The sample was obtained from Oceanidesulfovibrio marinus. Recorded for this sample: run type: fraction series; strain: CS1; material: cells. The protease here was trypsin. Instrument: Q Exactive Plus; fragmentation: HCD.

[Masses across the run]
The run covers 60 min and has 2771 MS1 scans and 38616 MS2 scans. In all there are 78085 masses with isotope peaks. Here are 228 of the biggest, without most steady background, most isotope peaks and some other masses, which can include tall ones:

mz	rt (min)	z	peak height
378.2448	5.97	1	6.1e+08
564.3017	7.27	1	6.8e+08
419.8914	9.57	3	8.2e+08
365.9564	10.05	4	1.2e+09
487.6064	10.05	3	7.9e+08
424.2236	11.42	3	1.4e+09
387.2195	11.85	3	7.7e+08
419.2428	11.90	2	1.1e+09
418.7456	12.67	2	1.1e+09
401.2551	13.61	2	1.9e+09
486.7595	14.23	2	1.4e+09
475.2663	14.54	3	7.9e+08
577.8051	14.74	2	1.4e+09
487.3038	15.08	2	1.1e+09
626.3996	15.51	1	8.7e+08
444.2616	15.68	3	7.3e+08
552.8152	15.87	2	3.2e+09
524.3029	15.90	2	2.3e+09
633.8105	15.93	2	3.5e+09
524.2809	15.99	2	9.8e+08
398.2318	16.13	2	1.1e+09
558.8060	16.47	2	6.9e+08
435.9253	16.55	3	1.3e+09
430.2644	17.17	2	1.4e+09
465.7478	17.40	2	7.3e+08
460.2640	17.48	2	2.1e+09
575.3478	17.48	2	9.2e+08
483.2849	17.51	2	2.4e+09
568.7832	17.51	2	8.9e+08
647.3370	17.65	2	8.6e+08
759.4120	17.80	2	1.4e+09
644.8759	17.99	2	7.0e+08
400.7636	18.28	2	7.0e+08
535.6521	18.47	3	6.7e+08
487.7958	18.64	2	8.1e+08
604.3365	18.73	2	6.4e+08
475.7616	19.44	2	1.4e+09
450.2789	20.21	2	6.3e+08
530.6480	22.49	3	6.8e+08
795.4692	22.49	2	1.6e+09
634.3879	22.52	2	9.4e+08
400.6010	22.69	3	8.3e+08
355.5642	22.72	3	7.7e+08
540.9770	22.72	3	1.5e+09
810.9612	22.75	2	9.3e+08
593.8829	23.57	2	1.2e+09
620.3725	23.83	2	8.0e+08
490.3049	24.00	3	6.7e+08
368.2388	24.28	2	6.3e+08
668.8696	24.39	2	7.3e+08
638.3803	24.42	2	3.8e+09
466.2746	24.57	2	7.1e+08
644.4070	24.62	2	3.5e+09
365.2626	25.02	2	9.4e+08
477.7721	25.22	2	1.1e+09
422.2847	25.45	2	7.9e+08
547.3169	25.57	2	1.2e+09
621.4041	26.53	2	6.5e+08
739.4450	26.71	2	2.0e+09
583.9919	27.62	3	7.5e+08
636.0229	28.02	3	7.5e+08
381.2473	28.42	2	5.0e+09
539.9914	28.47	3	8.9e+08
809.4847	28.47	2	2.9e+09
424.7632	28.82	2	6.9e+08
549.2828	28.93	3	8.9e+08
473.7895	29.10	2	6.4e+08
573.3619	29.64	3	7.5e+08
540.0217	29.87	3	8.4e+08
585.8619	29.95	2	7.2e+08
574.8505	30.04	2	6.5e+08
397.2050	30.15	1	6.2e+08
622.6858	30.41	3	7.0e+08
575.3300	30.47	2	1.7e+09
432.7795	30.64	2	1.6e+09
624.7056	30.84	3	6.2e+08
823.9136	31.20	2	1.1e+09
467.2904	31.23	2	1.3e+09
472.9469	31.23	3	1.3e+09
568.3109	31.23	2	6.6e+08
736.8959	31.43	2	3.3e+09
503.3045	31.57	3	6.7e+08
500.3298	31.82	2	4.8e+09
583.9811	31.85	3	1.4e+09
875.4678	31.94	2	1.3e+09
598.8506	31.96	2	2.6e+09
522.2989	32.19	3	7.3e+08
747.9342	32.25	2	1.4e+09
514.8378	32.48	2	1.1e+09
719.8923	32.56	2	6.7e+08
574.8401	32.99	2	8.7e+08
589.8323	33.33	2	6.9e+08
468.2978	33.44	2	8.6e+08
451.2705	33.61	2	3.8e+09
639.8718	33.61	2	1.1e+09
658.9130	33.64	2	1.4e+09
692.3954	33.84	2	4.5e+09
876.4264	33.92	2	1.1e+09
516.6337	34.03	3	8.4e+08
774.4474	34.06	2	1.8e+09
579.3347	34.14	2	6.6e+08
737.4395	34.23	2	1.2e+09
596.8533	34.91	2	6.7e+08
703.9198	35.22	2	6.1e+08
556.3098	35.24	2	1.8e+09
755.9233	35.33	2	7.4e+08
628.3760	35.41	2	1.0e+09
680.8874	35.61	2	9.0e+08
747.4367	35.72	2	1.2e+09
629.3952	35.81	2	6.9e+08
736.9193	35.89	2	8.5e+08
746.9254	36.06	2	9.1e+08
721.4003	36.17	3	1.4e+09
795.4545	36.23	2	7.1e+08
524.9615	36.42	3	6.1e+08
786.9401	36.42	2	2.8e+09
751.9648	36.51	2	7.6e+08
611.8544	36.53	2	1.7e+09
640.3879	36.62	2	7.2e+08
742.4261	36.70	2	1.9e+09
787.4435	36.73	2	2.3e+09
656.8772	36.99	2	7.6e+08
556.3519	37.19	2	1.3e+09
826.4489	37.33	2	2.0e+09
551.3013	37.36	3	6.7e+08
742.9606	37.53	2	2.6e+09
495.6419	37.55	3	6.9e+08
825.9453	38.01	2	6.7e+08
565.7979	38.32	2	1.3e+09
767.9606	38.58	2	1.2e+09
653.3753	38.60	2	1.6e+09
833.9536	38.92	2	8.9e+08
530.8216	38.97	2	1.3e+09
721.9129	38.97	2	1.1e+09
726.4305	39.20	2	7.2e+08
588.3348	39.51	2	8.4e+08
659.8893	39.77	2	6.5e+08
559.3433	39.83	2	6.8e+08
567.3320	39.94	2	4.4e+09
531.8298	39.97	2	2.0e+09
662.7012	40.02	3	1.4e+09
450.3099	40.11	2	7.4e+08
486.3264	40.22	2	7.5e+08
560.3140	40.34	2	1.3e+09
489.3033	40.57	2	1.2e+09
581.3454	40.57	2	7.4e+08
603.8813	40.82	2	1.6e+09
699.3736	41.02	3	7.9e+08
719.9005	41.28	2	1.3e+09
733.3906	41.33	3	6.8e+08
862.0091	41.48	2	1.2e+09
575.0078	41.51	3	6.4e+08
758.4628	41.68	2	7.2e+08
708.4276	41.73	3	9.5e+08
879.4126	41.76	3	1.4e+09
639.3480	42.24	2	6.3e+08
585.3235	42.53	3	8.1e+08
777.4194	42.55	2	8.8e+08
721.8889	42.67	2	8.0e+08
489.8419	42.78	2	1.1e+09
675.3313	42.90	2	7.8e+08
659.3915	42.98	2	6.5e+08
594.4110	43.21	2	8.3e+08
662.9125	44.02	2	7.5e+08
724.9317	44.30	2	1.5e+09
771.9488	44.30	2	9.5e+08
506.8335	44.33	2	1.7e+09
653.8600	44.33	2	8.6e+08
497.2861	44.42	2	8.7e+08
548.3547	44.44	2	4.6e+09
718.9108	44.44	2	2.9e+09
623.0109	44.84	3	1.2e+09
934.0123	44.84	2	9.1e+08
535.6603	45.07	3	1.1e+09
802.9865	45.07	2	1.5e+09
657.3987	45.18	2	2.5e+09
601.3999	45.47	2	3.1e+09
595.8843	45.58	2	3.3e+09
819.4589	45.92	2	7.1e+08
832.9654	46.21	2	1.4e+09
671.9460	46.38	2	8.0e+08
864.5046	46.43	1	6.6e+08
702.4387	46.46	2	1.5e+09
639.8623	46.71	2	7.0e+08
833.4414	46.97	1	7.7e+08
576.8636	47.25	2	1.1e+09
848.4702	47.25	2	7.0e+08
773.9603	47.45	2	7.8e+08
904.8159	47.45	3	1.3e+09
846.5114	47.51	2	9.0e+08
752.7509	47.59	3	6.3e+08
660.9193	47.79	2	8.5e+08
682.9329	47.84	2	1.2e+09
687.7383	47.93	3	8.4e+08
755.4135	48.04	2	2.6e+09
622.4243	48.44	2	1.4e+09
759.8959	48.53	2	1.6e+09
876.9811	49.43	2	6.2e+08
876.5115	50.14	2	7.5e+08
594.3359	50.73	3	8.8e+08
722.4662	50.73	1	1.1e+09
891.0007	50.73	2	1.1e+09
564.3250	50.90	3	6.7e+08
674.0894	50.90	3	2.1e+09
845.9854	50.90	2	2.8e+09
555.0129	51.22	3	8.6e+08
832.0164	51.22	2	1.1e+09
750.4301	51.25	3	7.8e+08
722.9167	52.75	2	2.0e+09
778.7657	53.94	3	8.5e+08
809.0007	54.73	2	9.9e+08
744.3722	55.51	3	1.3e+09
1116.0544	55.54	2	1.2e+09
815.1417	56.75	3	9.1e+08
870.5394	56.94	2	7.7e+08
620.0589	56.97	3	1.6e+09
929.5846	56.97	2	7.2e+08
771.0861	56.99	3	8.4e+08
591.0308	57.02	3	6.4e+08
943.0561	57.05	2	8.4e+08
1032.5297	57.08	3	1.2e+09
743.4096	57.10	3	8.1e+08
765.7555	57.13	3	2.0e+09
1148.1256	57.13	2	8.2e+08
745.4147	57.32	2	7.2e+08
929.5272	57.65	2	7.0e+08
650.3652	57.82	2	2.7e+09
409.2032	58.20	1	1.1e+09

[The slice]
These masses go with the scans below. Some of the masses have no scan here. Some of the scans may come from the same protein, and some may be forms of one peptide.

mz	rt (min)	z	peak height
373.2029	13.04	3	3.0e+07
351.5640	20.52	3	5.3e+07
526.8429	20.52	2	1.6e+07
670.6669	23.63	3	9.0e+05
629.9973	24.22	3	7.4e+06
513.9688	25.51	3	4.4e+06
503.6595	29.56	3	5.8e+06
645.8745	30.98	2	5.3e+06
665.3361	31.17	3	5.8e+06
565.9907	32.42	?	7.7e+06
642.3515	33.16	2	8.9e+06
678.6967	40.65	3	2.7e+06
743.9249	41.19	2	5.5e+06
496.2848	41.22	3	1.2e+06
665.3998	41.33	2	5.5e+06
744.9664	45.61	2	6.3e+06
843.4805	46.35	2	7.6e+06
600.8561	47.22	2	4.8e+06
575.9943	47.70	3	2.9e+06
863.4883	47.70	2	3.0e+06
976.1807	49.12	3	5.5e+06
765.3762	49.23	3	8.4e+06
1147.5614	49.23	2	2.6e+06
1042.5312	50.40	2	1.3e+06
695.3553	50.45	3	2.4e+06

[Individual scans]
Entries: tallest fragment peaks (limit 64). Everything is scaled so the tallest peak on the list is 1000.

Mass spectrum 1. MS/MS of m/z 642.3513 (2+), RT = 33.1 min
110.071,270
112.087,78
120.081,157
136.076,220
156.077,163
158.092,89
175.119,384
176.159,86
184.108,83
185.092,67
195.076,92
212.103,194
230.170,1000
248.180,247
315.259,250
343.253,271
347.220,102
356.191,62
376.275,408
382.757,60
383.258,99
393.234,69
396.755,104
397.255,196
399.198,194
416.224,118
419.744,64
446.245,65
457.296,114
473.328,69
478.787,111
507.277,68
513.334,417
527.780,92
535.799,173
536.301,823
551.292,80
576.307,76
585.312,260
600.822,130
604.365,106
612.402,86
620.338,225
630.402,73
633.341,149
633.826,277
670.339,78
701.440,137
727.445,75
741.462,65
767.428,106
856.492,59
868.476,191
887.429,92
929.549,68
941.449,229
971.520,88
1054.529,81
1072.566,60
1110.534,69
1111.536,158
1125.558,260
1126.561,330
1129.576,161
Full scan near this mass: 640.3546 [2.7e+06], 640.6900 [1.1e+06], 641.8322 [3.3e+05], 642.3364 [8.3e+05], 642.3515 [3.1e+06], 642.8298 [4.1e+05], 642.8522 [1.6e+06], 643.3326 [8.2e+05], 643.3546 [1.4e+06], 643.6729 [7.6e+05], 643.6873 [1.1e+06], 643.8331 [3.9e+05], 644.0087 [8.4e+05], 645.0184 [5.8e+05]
Identified fragments:
ion	m/z
y1 +R	175.119
y4 +PSG	416.224
y8	941.449
b1 +(tmt)-I	343.253
b2 +N	457.296
b3 +F	604.365
b4 +Y	767.428
b5 +T	868.476
y1-NH3	158.092
y4-NH3	399.198
a1	315.259
prec-H2O++	633.341
imm. R-NH3	112.087
imm. F	120.081
imm. Y	136.076
intact tag	230.170
Candidates:
- (tmt)-INFYTPSGR - 0.99

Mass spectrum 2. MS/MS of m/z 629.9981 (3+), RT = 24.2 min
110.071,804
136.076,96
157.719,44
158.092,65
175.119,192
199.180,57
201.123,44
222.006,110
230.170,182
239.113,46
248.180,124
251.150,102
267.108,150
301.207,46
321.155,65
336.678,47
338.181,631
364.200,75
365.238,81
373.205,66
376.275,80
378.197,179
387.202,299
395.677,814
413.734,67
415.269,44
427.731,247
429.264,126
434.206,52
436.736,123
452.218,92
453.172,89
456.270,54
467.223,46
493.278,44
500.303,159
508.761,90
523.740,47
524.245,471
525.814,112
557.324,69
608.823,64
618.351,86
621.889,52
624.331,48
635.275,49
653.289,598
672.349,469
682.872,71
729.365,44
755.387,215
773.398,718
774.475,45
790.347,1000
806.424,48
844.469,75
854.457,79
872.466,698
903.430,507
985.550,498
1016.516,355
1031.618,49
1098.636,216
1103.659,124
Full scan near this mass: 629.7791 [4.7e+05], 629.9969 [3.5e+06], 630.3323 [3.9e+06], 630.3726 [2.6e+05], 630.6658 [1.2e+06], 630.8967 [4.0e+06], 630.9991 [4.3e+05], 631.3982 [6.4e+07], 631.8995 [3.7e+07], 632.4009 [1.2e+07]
Identified fragments:
ion	m/z
y1 +R	175.119
y2 +Y	338.181
y3 +E	467.223
y4 +G	524.245
y5 +E	653.289
y6 +H	790.347
y6++	395.677
y7 +I	903.430
y7++	452.218
y8 +L	1016.516
y8++	508.761
y10++ +TV	608.823
b1 +(tmt)-A	301.207
b2 +Q	429.264
b3 +A	500.303
b4 +G	557.324
b5 +D	672.349
b6 +T	773.398
b7 +V	872.466
b8 +L	985.550
b9 +I	1098.636
b10++ +H	618.351
b11++ +E	682.872
y1-NH3	158.092
y2-NH3	321.155
y5-H2O	635.275
b6-H2O	755.387
b7-H2O	854.457
a7	844.469
int. TV	201.123
int. HE-CO	239.113
int. IH	251.150
int. HE	267.108
int. HEGE	453.172
int. LIHE	493.278
imm. H	110.071
imm. Y	136.076
intact tag	230.170
Candidates:
- (tmt)-AQAGDTVLIHEGEYR - 0.99

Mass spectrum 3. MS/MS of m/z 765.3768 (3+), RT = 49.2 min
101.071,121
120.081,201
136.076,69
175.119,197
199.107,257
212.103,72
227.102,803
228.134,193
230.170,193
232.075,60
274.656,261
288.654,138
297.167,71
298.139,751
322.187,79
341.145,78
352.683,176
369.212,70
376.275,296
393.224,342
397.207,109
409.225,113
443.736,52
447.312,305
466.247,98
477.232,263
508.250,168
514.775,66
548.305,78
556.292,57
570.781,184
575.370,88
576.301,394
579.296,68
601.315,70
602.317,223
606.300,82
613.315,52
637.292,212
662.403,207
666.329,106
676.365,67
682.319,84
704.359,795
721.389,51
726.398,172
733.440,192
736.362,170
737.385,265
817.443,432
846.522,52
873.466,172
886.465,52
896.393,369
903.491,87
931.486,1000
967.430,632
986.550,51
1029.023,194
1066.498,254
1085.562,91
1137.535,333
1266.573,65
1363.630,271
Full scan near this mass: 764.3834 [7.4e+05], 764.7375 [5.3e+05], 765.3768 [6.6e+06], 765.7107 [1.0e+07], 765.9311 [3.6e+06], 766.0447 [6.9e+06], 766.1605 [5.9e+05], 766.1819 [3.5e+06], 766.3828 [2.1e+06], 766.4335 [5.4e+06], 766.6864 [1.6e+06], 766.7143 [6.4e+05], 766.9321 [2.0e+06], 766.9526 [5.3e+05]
Identified fragments:
ion	m/z
y1 +R	175.119
y2 +F	322.187
y3 +A	393.224
y4 +D	508.250
y5 +E	637.292
y6 +V	736.362
y7 +C(cam)	896.393
y8 +A	967.430
y9 +V	1066.498
y10 +A	1137.535
y11 +E	1266.573
y12 +P	1363.630
y12++	682.319
b2 +(tmt)-SC(cam)	477.232
b3 +V	576.301
b4 +Q	704.359
b5 +L	817.443
b6 +N	931.486
a3	548.305
a4	676.365
a6	903.491
int. PE-CO	199.107
int. NP	212.103
int. PE	227.102
int. VQ	228.134
int. AC(cam)	232.075
int. PEA	298.139
int. NPE	341.145
int. PEAV	397.207
imm. Q	101.071
imm. F	120.081
intact tag	230.170
Candidates:
- (tmt)-SC(cam)VQLNPEAVAC(cam)VEDAFR - 0.99

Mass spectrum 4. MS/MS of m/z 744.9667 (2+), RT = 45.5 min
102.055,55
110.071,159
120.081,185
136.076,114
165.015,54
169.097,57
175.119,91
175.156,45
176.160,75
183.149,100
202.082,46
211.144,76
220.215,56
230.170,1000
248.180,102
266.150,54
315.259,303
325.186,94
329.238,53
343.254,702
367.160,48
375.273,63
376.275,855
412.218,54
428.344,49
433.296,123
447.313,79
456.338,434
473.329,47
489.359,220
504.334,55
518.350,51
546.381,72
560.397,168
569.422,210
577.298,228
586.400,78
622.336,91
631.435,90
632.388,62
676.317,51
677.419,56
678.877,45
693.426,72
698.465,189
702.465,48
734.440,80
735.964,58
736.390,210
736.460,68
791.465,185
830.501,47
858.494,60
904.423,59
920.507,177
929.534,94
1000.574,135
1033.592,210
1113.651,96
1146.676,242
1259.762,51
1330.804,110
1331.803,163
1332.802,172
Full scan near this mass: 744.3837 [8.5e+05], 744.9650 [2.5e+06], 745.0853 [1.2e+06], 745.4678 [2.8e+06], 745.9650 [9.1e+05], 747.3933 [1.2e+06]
Identified fragments:
ion	m/z
y1 +K(tmt)	376.275
y2 +I	489.359
y3 +A	560.397
y4 +A	631.435
y5 +C(cam)	791.465
y6 +E	920.507
y7 +L	1033.592
y8 +I	1146.676
b1 +(tmt)-I	343.254
b2 +I	456.338
b3 +L	569.422
b4 +E	698.465
b5 +C(cam)	858.494
b6 +A	929.534
b7 +A	1000.574
b8 +I	1113.651
a1	315.259
a2	428.344
a5	830.501
prec-H2O++	735.964
imm. E	102.055
intact tag	230.170
prec-H2O++ M+1	736.460
Candidates:
- (tmt)-IILEC(cam)AAIK(tmt) - 0.99

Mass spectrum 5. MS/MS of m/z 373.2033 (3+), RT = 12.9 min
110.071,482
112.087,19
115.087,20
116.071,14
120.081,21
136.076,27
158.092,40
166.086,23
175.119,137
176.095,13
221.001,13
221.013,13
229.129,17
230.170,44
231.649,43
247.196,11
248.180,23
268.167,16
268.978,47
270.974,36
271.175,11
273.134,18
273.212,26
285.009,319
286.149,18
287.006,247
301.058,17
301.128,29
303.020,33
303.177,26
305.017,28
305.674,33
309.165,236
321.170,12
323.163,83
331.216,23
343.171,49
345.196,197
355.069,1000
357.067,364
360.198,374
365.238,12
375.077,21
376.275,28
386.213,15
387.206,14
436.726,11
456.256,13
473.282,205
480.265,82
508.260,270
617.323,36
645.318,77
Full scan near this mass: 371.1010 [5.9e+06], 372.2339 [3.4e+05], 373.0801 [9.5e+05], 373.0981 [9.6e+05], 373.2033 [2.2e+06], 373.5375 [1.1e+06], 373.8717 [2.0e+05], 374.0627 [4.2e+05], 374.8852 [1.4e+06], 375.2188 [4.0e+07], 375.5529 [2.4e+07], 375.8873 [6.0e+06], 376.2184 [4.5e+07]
Identified fragments:
ion	m/z
y1 +R	175.119
y3 +GA	303.177
y4 +G	360.198
y5 +L	473.282
y6++ +H	305.674
y7++ +Y	387.206
b1 +(tmt)-D	345.196
b2 +Y	508.260
b3 +H	645.318
b3++	323.163
b6++ +LGG	436.726
y1-NH3	158.092
y2-NH3	229.129
y3-NH3	286.149
y4-NH3	343.171
y5-NH3	456.256
a2	480.265
a3	617.323
int. YH-CO	273.134
int. YH	301.128
imm. H	110.071
imm. R-NH3	112.087
imm. Y	136.076
intact tag	230.170
Candidates:
- (tmt)-DYHLGGAR - 0.99

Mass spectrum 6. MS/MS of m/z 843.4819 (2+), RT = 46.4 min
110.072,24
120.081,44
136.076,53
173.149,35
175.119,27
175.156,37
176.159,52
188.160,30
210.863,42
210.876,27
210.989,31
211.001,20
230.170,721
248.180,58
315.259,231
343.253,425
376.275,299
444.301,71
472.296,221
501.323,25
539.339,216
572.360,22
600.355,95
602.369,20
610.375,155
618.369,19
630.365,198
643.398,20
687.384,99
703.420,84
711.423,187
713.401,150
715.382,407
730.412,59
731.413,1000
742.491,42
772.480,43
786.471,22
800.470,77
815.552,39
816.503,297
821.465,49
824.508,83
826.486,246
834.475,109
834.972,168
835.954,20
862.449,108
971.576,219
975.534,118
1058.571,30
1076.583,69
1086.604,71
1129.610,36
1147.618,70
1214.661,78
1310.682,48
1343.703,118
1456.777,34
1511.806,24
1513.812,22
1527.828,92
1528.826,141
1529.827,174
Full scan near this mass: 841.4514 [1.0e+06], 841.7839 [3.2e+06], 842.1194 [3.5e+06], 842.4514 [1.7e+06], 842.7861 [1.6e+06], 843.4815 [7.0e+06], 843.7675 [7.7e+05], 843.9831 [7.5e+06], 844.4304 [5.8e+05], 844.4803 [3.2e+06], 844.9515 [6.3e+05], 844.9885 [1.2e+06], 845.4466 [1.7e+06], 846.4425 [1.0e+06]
Identified fragments:
ion	m/z
y1 +K(tmt)	376.275
y2 +Y	539.339
y3 +A	610.375
y4 +T	711.423
y5 +L	824.508
y6 +F	971.576
y7 +D	1086.604
y8 +Q	1214.661
y9 +E	1343.703
b1 +(tmt)-I	343.253
b2 +E	472.296
b3 +Q	600.355
b4 +D	715.382
b5 +F	862.449
b6 +L	975.534
b7 +T	1076.583
b8 +A	1147.618
b9 +Y	1310.682
b7-H2O	1058.571
b8-H2O	1129.610
a1	315.259
a2	444.301
a3	572.360
a4	687.384
prec-H2O++	834.475
prec-NH3++	834.972
imm. F	120.081
imm. Y	136.076
intact tag	230.170
Candidates:
- (tmt)-IEQDFLTAYK(tmt) - 0.99

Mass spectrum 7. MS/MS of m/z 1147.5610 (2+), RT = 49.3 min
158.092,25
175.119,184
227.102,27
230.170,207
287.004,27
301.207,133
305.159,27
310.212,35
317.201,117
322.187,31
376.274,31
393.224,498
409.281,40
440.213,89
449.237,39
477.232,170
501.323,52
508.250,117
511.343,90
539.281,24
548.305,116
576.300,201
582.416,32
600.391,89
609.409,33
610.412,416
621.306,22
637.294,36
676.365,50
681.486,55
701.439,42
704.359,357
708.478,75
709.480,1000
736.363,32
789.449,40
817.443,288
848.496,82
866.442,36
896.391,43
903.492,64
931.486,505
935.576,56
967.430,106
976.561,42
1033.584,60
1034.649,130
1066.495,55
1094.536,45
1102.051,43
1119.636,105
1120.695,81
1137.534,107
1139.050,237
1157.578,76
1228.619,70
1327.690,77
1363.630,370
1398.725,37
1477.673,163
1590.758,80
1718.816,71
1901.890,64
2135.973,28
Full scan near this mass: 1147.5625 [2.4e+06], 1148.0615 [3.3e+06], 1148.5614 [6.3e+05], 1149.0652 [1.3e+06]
The same neutral mass as scan 3, in a different charge state and at about the same time. Shared peaks include scan 3's y4, y5, y6, y7, y8, y9, y10 and y12.
Identified fragments:
ion	m/z
y1 +R	175.119
y2 +F	322.187
y3 +A	393.224
y4 +D	508.250
y5 +E	637.294
y6 +V	736.363
y7 +C(cam)	896.391
y8 +A	967.430
y9 +V	1066.495
y10 +A	1137.534
y12 +PE	1363.630
y13 +N	1477.673
y14 +L	1590.758
y15 +Q	1718.816
b1 +(tmt)-S	317.201
b2 +C(cam)	477.232
b3 +V	576.300
b4 +Q	704.359
b5 +L	817.443
b6 +N	931.486
b8 +PE	1157.578
b9 +A	1228.619
b10 +V	1327.690
b11 +A	1398.725
b15	1901.890
y1-NH3	158.092
y2-NH3	305.159
a2	449.237
a3	548.305
a4	676.365
a5	789.449
a6	903.492
prec-NH3++	1139.050
int. PE	227.102
intact tag	230.170
Candidates:
- (tmt)-SC(cam)VQLNPEAVAC(cam)VEDAFR - 0.99

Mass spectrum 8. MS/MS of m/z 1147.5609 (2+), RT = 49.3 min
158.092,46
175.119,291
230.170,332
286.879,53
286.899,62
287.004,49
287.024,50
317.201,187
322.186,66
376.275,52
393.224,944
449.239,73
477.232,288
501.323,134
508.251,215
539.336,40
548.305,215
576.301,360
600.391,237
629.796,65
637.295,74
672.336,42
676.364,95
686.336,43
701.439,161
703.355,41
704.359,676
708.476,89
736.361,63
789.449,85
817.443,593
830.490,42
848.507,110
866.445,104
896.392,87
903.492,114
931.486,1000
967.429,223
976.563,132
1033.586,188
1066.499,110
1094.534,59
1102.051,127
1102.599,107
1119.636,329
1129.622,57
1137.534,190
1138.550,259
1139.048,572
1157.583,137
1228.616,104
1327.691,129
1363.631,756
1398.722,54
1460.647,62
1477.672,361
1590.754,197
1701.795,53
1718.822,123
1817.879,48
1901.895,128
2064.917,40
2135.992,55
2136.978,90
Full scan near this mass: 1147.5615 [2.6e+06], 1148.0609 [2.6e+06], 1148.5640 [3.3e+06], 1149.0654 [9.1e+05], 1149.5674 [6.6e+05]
Same precursor as scan 7 and at about the same time. Shared peaks include scan 7's y7, y8, y9, y10, y12, y13, y14 and y15.
Identified fragments:
ion	m/z
y1 +R	175.119
y2 +F	322.186
y3 +A	393.224
y4 +D	508.251
y5 +E	637.295
y6 +V	736.361
y7 +C(cam)	896.392
y8 +A	967.429
y9 +V	1066.499
y10 +A	1137.534
y12 +PE	1363.631
y13 +N	1477.672
y14 +L	1590.754
y15 +Q	1718.822
y16 +V	1817.879
b1 +(tmt)-S	317.201
b2 +C(cam)	477.232
b3 +V	576.301
b4 +Q	704.359
b5 +L	817.443
b6 +N	931.486
b8 +PE	1157.583
b9 +A	1228.616
b10 +V	1327.691
b11 +A	1398.722
b15	1901.895
y1-NH3	158.092
y13-NH3	1460.647
y15-NH3	1701.795
a2	449.239
a3	548.305
a4	676.364
a5	789.449
a6	903.492
prec-H2O++	1138.550
prec-NH3++	1139.048
intact tag	230.170
Candidates:
- (tmt)-SC(cam)VQLNPEAVAC(cam)VEDAFR - 0.99

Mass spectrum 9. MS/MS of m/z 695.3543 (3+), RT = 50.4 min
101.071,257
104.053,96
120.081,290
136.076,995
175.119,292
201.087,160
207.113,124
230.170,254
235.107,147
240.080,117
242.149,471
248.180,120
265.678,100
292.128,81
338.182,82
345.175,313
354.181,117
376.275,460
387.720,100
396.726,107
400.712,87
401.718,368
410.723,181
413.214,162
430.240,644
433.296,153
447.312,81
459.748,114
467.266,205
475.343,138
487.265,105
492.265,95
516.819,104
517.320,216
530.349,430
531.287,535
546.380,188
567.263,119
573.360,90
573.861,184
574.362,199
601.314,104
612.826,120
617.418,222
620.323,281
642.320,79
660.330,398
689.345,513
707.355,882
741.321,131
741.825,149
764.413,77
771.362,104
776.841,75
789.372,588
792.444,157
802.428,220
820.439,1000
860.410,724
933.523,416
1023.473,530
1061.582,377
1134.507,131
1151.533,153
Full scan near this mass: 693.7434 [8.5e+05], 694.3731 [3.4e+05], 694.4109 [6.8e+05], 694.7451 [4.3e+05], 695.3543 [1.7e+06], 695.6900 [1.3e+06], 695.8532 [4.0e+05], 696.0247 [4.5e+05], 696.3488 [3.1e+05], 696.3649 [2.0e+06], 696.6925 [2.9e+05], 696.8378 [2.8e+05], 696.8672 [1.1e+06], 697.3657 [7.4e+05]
Identified fragments:
ion	m/z
y1 +R	175.119
y4 +PAS	430.240
y5 +T	531.287
y6 +E	660.330
y7 +E	789.372
y8 +A	860.410
y9 +Y	1023.473
y10 +Q	1151.533
b2 +(tmt)-DF	492.265
b3 +Q	620.323
b4 +S	707.355
b5 +I	820.439
b6 +L	933.523
b7 +Q	1061.582
y4-NH3	413.214
y4-NH3++	207.113
y6-H2O	642.320
y7-H2O	771.362
y10-NH3	1134.507
y10-H2O++	567.263
b5-H2O	802.428
a5	792.444
int. AE	201.087
int. YA	235.107
int. LQ	242.149
int. QY	292.128
imm. Q	101.071
imm. F	120.081
imm. Y	136.076
intact tag	230.170
Candidates:
- (tmt)-DFQSILQYAEETPASR - 0.99

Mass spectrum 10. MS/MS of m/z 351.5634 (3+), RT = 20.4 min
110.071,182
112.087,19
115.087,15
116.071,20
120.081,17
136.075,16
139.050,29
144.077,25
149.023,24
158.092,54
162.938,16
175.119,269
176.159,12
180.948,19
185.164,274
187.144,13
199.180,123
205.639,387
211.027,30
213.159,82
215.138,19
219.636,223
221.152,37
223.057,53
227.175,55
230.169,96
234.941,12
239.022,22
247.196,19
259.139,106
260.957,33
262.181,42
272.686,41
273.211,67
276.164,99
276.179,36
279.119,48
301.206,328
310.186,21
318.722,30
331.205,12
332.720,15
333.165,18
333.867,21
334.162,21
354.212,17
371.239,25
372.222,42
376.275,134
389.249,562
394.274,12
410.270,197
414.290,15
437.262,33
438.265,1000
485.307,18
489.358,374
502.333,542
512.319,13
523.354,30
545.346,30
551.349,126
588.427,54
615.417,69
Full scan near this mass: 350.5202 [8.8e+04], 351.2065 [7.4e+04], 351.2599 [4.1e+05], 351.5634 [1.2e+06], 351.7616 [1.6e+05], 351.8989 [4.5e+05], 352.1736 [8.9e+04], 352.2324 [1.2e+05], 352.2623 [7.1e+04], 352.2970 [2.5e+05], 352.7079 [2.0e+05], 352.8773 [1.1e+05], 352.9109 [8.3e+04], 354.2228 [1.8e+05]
Identified fragments:
ion	m/z
y1 +R	175.119
y2 +T	276.164
y3 +L	389.249
y4 +I	502.333
y5 +I	615.417
b1 +(tmt)-A	301.206
b2 +H	438.265
b2++	219.636
b3 +I	551.349
b3++	276.179
b4++ +I	332.720
y1-NH3	158.092
y2-NH3	259.139
y3-H2O	371.239
y3-NH3	372.222
y4-NH3	485.307
a1	273.211
a2	410.270
a3	523.354
int. LT-CO	187.144
int. II-CO	199.180
int. LT	215.138
int. II	227.175
imm. H	110.071
imm. R-NH3	112.087
intact tag	230.169
Candidates:
- (tmt)-AHIILTR - 0.99

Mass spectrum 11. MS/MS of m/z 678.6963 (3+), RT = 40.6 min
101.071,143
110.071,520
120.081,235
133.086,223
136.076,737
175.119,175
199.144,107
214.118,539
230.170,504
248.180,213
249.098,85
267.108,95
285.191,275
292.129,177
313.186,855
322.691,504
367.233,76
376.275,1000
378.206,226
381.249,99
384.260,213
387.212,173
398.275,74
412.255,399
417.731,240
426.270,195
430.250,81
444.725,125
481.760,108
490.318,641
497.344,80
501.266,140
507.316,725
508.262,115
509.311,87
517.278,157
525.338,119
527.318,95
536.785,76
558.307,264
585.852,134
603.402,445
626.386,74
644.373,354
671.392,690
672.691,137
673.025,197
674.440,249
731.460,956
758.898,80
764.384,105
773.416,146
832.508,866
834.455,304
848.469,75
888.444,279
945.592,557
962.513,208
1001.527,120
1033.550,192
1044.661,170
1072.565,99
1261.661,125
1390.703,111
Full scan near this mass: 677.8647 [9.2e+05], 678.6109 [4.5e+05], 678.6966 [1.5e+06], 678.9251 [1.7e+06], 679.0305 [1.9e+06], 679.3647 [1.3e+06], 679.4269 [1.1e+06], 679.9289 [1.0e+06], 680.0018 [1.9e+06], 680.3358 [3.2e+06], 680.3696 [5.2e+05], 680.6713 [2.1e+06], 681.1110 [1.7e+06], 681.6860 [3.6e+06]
Identified fragments:
ion	m/z
y1 +K(tmt)	376.275
y2 +M	507.316
y3 +H	644.373
y3++	322.691
y4 +E	773.416
y4++	387.212
y5 +D	888.444
y5++	444.725
y6 +L	1001.527
y6++	501.266
y7 +A	1072.565
y7++	536.785
b2 +(tmt)-AE	430.250
b3 +Q	558.307
b4 +L	671.392
b5 +Y	834.455
b6 +Q	962.513
b7 +A	1033.550
b9 +LD	1261.661
b10 +E	1390.703
b11++ +H	764.384
y4-H2O++	378.206
prec-H2O+++	672.691
prec-NH3+++	673.025
int. EH-H2O	249.098
int. EH	267.108
int. YQ	292.129
int. QAL	313.186
imm. Q	101.071
imm. H	110.071
imm. Y	136.076
intact tag	230.170
Candidates:
- (tmt)-AEQLYQALDEHMK(tmt) - 0.99

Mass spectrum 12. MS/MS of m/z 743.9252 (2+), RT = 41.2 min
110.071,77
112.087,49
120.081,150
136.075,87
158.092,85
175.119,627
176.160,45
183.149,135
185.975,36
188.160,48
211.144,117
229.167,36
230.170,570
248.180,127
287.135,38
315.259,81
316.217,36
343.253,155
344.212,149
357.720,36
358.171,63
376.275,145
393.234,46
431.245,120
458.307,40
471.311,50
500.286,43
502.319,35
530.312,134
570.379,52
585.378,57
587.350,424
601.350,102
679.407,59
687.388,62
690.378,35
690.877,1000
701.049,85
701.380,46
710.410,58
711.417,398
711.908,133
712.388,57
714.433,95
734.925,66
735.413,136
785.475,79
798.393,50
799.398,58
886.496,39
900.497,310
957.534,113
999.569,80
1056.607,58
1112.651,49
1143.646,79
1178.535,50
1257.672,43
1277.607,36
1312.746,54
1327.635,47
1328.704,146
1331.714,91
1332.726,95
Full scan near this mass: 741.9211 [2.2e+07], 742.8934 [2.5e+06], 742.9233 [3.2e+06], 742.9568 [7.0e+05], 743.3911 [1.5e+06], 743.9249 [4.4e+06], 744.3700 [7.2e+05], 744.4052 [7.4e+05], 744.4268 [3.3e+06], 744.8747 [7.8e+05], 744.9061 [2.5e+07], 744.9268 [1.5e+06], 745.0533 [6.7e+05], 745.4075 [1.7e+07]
Identified fragments:
ion	m/z
y1 +R	175.119
y5	587.350
y8 +LAD	886.496
y9 +A	957.534
y10 +V	1056.607
y11 +S	1143.646
b1 +(tmt)-N	344.212
b2 +S	431.245
b3 +V	530.312
b4 +A	601.350
b5 +L	714.433
b6 +A	785.475
b7 +D	900.497
b8 +V	999.569
b9 +L	1112.651
y1-NH3	158.092
y2-NH3	287.135
y3-NH3	358.171
a1	316.217
a3	502.319
prec-H2O++	734.925
prec-NH3++	735.413
imm. R-NH3	112.087
intact tag	230.170
Candidates:
- (tmt)-NSVALADVLAER - 0.99

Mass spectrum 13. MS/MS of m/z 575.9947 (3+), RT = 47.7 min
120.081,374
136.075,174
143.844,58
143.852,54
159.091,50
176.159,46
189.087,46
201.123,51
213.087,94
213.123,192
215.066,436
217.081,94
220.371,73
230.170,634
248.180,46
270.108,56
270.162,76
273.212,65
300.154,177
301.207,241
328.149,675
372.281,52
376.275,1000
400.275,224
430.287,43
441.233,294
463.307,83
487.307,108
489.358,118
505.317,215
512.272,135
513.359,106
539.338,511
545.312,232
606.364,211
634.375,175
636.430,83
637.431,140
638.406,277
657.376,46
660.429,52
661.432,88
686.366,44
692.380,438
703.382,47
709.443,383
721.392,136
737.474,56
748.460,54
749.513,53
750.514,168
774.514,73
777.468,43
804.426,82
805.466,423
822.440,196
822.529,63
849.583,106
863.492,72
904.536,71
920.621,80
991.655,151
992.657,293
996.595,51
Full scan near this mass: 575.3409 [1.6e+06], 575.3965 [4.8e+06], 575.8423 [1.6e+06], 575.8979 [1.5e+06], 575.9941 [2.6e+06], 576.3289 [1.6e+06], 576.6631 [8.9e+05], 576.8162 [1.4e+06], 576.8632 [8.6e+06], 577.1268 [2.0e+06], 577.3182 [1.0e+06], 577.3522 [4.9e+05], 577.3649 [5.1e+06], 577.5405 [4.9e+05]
Identified fragments:
ion	m/z
y1 +K(tmt)	376.275
y2 +E	505.317
y3 +T	606.364
y4 +D	721.392
y5 +T	822.440
b2 +(tmt)-SL	430.287
b3 +D	545.312
b4 +F	692.380
b5 +L	805.466
b6 +V	904.536
y2-H2O	487.307
y4-H2O	703.382
y5-H2O	804.426
a5	777.468
prec++	863.492
imm. F	120.081
intact tag	230.170
Candidates:
- (tmt)-SLDFLVTDTEK(tmt) - 0.99

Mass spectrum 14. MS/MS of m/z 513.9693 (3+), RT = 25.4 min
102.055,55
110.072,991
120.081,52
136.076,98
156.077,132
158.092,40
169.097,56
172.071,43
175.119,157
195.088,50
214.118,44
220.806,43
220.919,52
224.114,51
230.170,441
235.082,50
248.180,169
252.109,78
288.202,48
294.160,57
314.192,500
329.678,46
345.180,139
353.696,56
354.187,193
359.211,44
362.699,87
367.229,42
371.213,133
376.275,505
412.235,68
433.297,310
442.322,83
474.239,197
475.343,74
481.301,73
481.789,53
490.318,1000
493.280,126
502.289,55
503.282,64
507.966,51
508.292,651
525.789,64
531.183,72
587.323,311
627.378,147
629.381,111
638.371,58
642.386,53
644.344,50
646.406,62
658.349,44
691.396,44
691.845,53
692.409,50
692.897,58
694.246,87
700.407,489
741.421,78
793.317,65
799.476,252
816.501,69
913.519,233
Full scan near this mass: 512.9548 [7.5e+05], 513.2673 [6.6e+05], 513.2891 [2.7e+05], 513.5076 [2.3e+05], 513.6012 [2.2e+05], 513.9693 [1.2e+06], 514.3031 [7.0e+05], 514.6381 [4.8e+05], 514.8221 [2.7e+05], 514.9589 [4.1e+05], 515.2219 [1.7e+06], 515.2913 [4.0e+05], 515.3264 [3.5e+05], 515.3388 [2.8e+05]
Identified fragments:
ion	m/z
y1 +K(tmt)	376.275
y2 +G	433.297
y3 +G	490.318
y4 +H	627.378
y4++	314.192
y5 +N	741.421
y5++	371.213
b1 +(tmt)-E	359.211
b2 +D	474.239
b3 +L	587.323
b4 +L	700.407
b5 +V	799.476
b6 +N	913.519
b7++ +H	525.789
y5-NH3++	362.699
y6-NH3++	412.235
prec-H2O+++	507.966
prec-NH3+++	508.292
int. HG	195.088
int. VN	214.118
int. NH-CO	224.114
int. NH	252.109
imm. E	102.055
imm. H	110.072
intact tag	230.170
Candidates:
- (tmt)-EDLLVNHGGK(tmt) - 0.99

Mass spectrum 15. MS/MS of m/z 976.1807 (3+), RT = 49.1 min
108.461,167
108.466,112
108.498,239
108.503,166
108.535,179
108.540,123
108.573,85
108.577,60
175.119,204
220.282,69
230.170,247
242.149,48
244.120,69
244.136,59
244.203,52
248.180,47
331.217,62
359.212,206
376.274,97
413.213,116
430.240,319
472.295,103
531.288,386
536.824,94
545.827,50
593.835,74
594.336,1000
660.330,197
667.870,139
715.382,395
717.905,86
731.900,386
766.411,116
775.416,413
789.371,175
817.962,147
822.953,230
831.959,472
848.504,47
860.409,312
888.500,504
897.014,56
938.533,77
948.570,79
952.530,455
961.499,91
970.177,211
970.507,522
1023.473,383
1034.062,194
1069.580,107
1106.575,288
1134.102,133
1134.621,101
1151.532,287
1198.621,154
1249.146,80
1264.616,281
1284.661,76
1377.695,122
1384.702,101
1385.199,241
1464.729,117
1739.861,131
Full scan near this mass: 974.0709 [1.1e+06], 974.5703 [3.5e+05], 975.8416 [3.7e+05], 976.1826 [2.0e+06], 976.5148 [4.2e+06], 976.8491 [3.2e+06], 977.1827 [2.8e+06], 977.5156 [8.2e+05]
Against scan 9, this peptide measures about 842.48 Da heavier. Recurring here: scan 9's y1, y4, y5, y6, y7, y8, y9 and y10.
Identified fragments:
ion	m/z
y1 +R	175.119
y4 +PAS	430.240
y5 +T	531.288
y6 +E	660.330
y7 +E	789.371
y8 +A	860.409
y9 +Y	1023.473
y10 +Q	1151.532
y11 +L	1264.616
y12 +I	1377.695
y13 +S	1464.729
y15 +FQ	1739.861
y17++ +K(tmt)D	1106.575
y20++ +IQD	1284.661
b1 +(tmt)-E	359.212
b2 +I	472.295
b4 +QD	715.382
b5++ +K(tmt)	536.824
b6++ +D	594.336
b7++ +F	667.870
b8++ +Q	731.900
b9++ +S	775.416
b10++ +I	831.959
b11++ +L	888.500
b12++ +Q	952.530
b13++ +Y	1034.062
b14++ +A	1069.580
b15++ +E	1134.102
b16++ +E	1198.621
b17++ +T	1249.146
y4-NH3	413.213
b9-H2O++	766.411
b10-H2O++	822.953
a1	331.217
prec-H2O+++	970.177
prec-NH3+++	970.507
int. IQ	242.149
intact tag	230.170
Candidates:
- (tmt)-EIQDK(tmt)DFQSILQYAEETPASR - 0.99

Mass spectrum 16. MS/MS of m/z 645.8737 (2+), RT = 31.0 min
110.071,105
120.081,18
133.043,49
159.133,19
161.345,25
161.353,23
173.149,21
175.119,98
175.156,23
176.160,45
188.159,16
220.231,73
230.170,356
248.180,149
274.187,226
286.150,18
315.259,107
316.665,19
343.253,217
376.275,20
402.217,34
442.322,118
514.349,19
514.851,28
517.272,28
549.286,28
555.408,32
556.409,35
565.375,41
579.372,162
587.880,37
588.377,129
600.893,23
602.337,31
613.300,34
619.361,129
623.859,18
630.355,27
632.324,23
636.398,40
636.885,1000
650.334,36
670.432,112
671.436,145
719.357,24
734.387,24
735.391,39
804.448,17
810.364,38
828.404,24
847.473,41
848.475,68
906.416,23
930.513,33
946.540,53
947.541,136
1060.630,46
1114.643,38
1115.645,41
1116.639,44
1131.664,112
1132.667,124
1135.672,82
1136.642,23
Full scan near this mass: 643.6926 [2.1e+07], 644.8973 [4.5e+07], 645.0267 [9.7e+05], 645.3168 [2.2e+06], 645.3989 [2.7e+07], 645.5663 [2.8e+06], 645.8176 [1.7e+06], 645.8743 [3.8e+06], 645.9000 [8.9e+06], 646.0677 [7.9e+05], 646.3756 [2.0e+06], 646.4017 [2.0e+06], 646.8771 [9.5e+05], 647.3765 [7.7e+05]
Identified fragments:
ion	m/z
y1 +R	175.119
b5	804.448
b8 +LAQ	1116.639
y2-NH3	286.150
intact tag	230.170
Candidates:
- (tmt)-TQMLTLAQR - 0.90

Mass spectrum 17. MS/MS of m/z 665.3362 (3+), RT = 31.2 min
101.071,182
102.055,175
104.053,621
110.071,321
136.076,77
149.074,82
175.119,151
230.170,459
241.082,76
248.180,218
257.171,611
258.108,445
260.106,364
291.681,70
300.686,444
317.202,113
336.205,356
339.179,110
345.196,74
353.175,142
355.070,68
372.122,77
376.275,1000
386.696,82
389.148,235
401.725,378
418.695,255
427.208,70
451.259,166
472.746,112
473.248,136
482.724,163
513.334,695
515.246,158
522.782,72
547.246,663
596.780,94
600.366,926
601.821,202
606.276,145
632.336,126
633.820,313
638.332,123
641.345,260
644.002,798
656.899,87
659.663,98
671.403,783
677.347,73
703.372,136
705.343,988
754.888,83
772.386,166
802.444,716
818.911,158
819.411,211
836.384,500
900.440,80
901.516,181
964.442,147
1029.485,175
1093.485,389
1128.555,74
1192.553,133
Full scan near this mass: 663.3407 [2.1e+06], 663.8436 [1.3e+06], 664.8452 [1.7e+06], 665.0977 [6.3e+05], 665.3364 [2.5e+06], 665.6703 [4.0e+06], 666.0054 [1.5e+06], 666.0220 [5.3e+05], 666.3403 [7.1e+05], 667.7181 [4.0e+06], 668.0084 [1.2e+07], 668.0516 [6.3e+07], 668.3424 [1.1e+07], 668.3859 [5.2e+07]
Identified fragments:
ion	m/z
y1 +K(tmt)	376.275
y2 +H	513.334
y2++	257.171
y3 +S	600.366
y3++	300.686
y4 +A	671.403
y4++	336.205
y5 +M	802.444
y5++	401.725
y6 +V	901.516
y6++	451.259
b1 +(tmt)-D	345.196
b4 +M(ox)GG	606.276
b5 +V	705.343
b6 +M	836.384
b7 +Q	964.442
b8 +E	1093.485
b9 +V	1192.553
y3-H2O++	291.681
b5-CH4SO	641.345
b6-CH4SO	772.386
b7-CH4SO	900.440
b8-CH4SO	1029.485
b9-CH4SO	1128.555
a1	317.202
a5	677.347
prec-CH4SO+++	644.002
prec-NH3+++	659.663
int. QE	258.108
int. MQ	260.106
int. MQE	389.148
imm. Q	101.071
imm. E	102.055
imm. M	104.053
imm. H	110.071
intact tag	230.170
Candidates:
- (tmt)-DM(ox)GGVMQEVMASHK(tmt) - 0.99

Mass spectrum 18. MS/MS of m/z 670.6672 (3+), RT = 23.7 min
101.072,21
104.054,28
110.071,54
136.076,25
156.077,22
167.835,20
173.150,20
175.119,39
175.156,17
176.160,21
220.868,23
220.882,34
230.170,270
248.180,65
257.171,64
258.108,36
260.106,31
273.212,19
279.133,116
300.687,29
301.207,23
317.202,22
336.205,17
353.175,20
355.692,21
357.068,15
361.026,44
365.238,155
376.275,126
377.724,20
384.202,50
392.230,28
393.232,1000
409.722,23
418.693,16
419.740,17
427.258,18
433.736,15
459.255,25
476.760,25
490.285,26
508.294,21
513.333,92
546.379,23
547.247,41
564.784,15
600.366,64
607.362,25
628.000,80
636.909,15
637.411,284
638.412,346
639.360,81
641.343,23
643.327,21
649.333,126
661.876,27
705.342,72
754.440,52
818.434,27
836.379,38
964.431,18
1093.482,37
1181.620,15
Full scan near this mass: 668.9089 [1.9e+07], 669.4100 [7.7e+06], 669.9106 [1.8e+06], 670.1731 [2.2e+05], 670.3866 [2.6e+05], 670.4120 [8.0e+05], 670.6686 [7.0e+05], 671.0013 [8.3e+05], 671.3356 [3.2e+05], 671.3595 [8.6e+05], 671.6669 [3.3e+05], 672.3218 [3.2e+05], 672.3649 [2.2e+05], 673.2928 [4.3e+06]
Relative to scan 17, this peptide measures about 15.99 Da heavier. Shared peaks include scan 17's b7, b8, y1, y2, y2++, y3, y3++ and y4++. Shifted by that mass, divided by the ion's charge: that scan's y5 to 818.434, y5++ to 409.722, y6++ to 459.255.
Identified fragments:
ion	m/z
y1 +K(tmt)	376.275
y2 +H	513.333
y2++	257.171
y3 +S	600.366
y3++	300.687
y4++ +A	336.205
y5 +M(ox)	818.434
y5++	409.722
y6++ +V	459.255
b5	705.342
b6 +M	836.379
b7 +Q	964.431
b8 +E	1093.482
y5-CH4SO	754.440
y5-CH4SO++	377.724
y6-CH4SO++	427.258
b5-CH4SO	641.343
a1	317.202
prec-CH4SO+++	649.333
imm. Q	101.072
imm. M	104.054
imm. H	110.071
intact tag	230.170
Candidates:
- (tmt)-DM(ox)GGVMQEVM(ox)ASHK(tmt) - 0.98

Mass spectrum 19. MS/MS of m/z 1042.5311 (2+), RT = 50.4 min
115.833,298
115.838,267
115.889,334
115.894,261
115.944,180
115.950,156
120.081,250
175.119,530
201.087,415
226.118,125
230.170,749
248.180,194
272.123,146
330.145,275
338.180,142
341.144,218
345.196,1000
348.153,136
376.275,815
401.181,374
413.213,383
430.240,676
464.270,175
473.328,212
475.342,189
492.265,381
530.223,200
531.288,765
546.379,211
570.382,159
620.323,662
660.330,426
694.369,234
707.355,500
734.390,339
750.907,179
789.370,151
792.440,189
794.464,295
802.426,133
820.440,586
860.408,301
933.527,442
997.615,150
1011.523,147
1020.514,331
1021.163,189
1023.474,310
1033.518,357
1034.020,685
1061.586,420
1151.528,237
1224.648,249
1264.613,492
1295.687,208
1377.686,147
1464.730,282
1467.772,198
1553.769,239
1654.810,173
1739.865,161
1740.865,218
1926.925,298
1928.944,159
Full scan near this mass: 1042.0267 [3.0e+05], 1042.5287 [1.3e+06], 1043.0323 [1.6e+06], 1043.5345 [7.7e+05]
The same neutral mass as scan 9, at another charge and at about the same time. Recurring here: scan 9's y1, y4, y5, y6, y7, y8, y9 and y10.
Identified fragments:
ion	m/z
y1 +R	175.119
y4 +PAS	430.240
y5 +T	531.288
y6 +E	660.330
y7 +E	789.370
y8 +A	860.408
y9 +Y	1023.474
y10 +Q	1151.528
y11 +L	1264.613
y12 +I	1377.686
y13 +S	1464.730
y15 +FQ	1739.865
b1 +(tmt)-D	345.196
b2 +F	492.265
b3 +Q	620.323
b4 +S	707.355
b5 +I	820.440
b6 +L	933.527
b7 +Q	1061.586
b8 +Y	1224.648
b9 +A	1295.687
b11 +EE	1553.769
b12 +T	1654.810
y4-NH3	413.213
b5-H2O	802.426
a2	464.270
a5	792.440
prec-H2O++	1033.518
prec-NH3++	1034.020
int. AE	201.087
imm. F	120.081
intact tag	230.170
y15 M+1	1740.865
Candidates:
- (tmt)-DFQSILQYAEETPASR - 0.99

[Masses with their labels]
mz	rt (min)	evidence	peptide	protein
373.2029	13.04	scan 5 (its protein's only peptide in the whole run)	(tmt)-DYHLGGAR	DUF362 domain-containing protein (A0ABX6NEW8) (rests on one peptide)
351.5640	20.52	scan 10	(tmt)-AHIILTR	nuoI
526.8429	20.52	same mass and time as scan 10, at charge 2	(tmt)-AHIILTR	nuoI
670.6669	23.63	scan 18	(tmt)-DM(ox)GGVMQEVM(ox)ASHK(tmt)	GatB/YqeY domain-containing protein (A0ABX6NC84)
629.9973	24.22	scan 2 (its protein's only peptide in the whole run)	(tmt)-AQAGDTVLIHEGEYR	Right handed beta helix domain-containing protein (A0ABX6NC08) (rests on one peptide)
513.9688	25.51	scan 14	(tmt)-EDLLVNHGGK(tmt)	nuoI
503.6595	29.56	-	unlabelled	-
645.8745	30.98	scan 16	(tmt)-TQMLTLAQR	Chromosomal replication initiator protein DnaA (A0ABX6NHH5)
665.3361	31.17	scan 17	(tmt)-DM(ox)GGVMQEVMASHK(tmt)	GatB/YqeY domain-containing protein (A0ABX6NC84)
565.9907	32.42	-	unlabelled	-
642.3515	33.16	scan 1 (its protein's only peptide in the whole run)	(tmt)-INFYTPSGR	Uncharacterized protein TP-0789 domain-containing protein (A0A6P1ZC31) (rests on one peptide)
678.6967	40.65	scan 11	(tmt)-AEQLYQALDEHMK(tmt)	GntR family transcriptional regulator (A0A6P1ZBS5)
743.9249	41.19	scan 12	(tmt)-NSVALADVLAER	uvrC
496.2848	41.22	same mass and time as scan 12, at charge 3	(tmt)-NSVALADVLAER	uvrC
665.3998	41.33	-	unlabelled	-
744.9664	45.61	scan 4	(tmt)-IILEC(cam)AAIK(tmt)	GntR family transcriptional regulator (A0A6P1ZBS5)
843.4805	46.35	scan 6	(tmt)-IEQDFLTAYK(tmt)	GatB/YqeY domain-containing protein (A0ABX6NC84)
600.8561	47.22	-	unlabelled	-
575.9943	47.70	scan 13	(tmt)-SLDFLVTDTEK(tmt)	uvrC
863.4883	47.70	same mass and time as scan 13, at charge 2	(tmt)-SLDFLVTDTEK(tmt)	uvrC
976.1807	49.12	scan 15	(tmt)-EIQDK(tmt)DFQSILQYAEETPASR	Chromosomal replication initiator protein DnaA (A0ABX6NHH5)
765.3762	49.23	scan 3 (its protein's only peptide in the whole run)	(tmt)-SC(cam)VQLNPEAVAC(cam)VEDAFR	eutC (rests on one peptide)
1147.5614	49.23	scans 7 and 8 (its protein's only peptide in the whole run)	(tmt)-SC(cam)VQLNPEAVAC(cam)VEDAFR	eutC (rests on one peptide)
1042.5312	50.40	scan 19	(tmt)-DFQSILQYAEETPASR	Chromosomal replication initiator protein DnaA (A0ABX6NHH5)
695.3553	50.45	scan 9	(tmt)-DFQSILQYAEETPASR	Chromosomal replication initiator protein DnaA (A0ABX6NHH5)

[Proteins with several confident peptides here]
- Scans 4 and 11: 2 peptides of GntR family transcriptional regulator (DQK91_20485, A0A6P1ZBS5). These scans cover residues 84-92 and 171-183 of its 234 residues.
- Scans 6, 17 and 18: 2 peptides of GatB/YqeY domain-containing protein (E8L03_04380, A0ABX6NC84). These scans cover residues 7-16 and 117-130 of its 148 residues.
- Scans 9, 15, 16 and 19: 3 peptides of Chromosomal replication initiator protein DnaA (E8L03_14455, A0ABX6NHH5). These scans cover residues 281-289 and 313-333 of its 426 residues.
- Scans 10 and 14: 2 peptides of NADH-quinone oxidoreductase subunit I (nuoI, A0A6P1ZHE7). These scans cover residues 45-51 and 134-143 of its 178 residues.
- Scans 12 and 13: 2 peptides of UvrABC system protein C (uvrC, A0ABX6NEL7). These scans cover residues 70-80 and 404-415 of its 693 residues.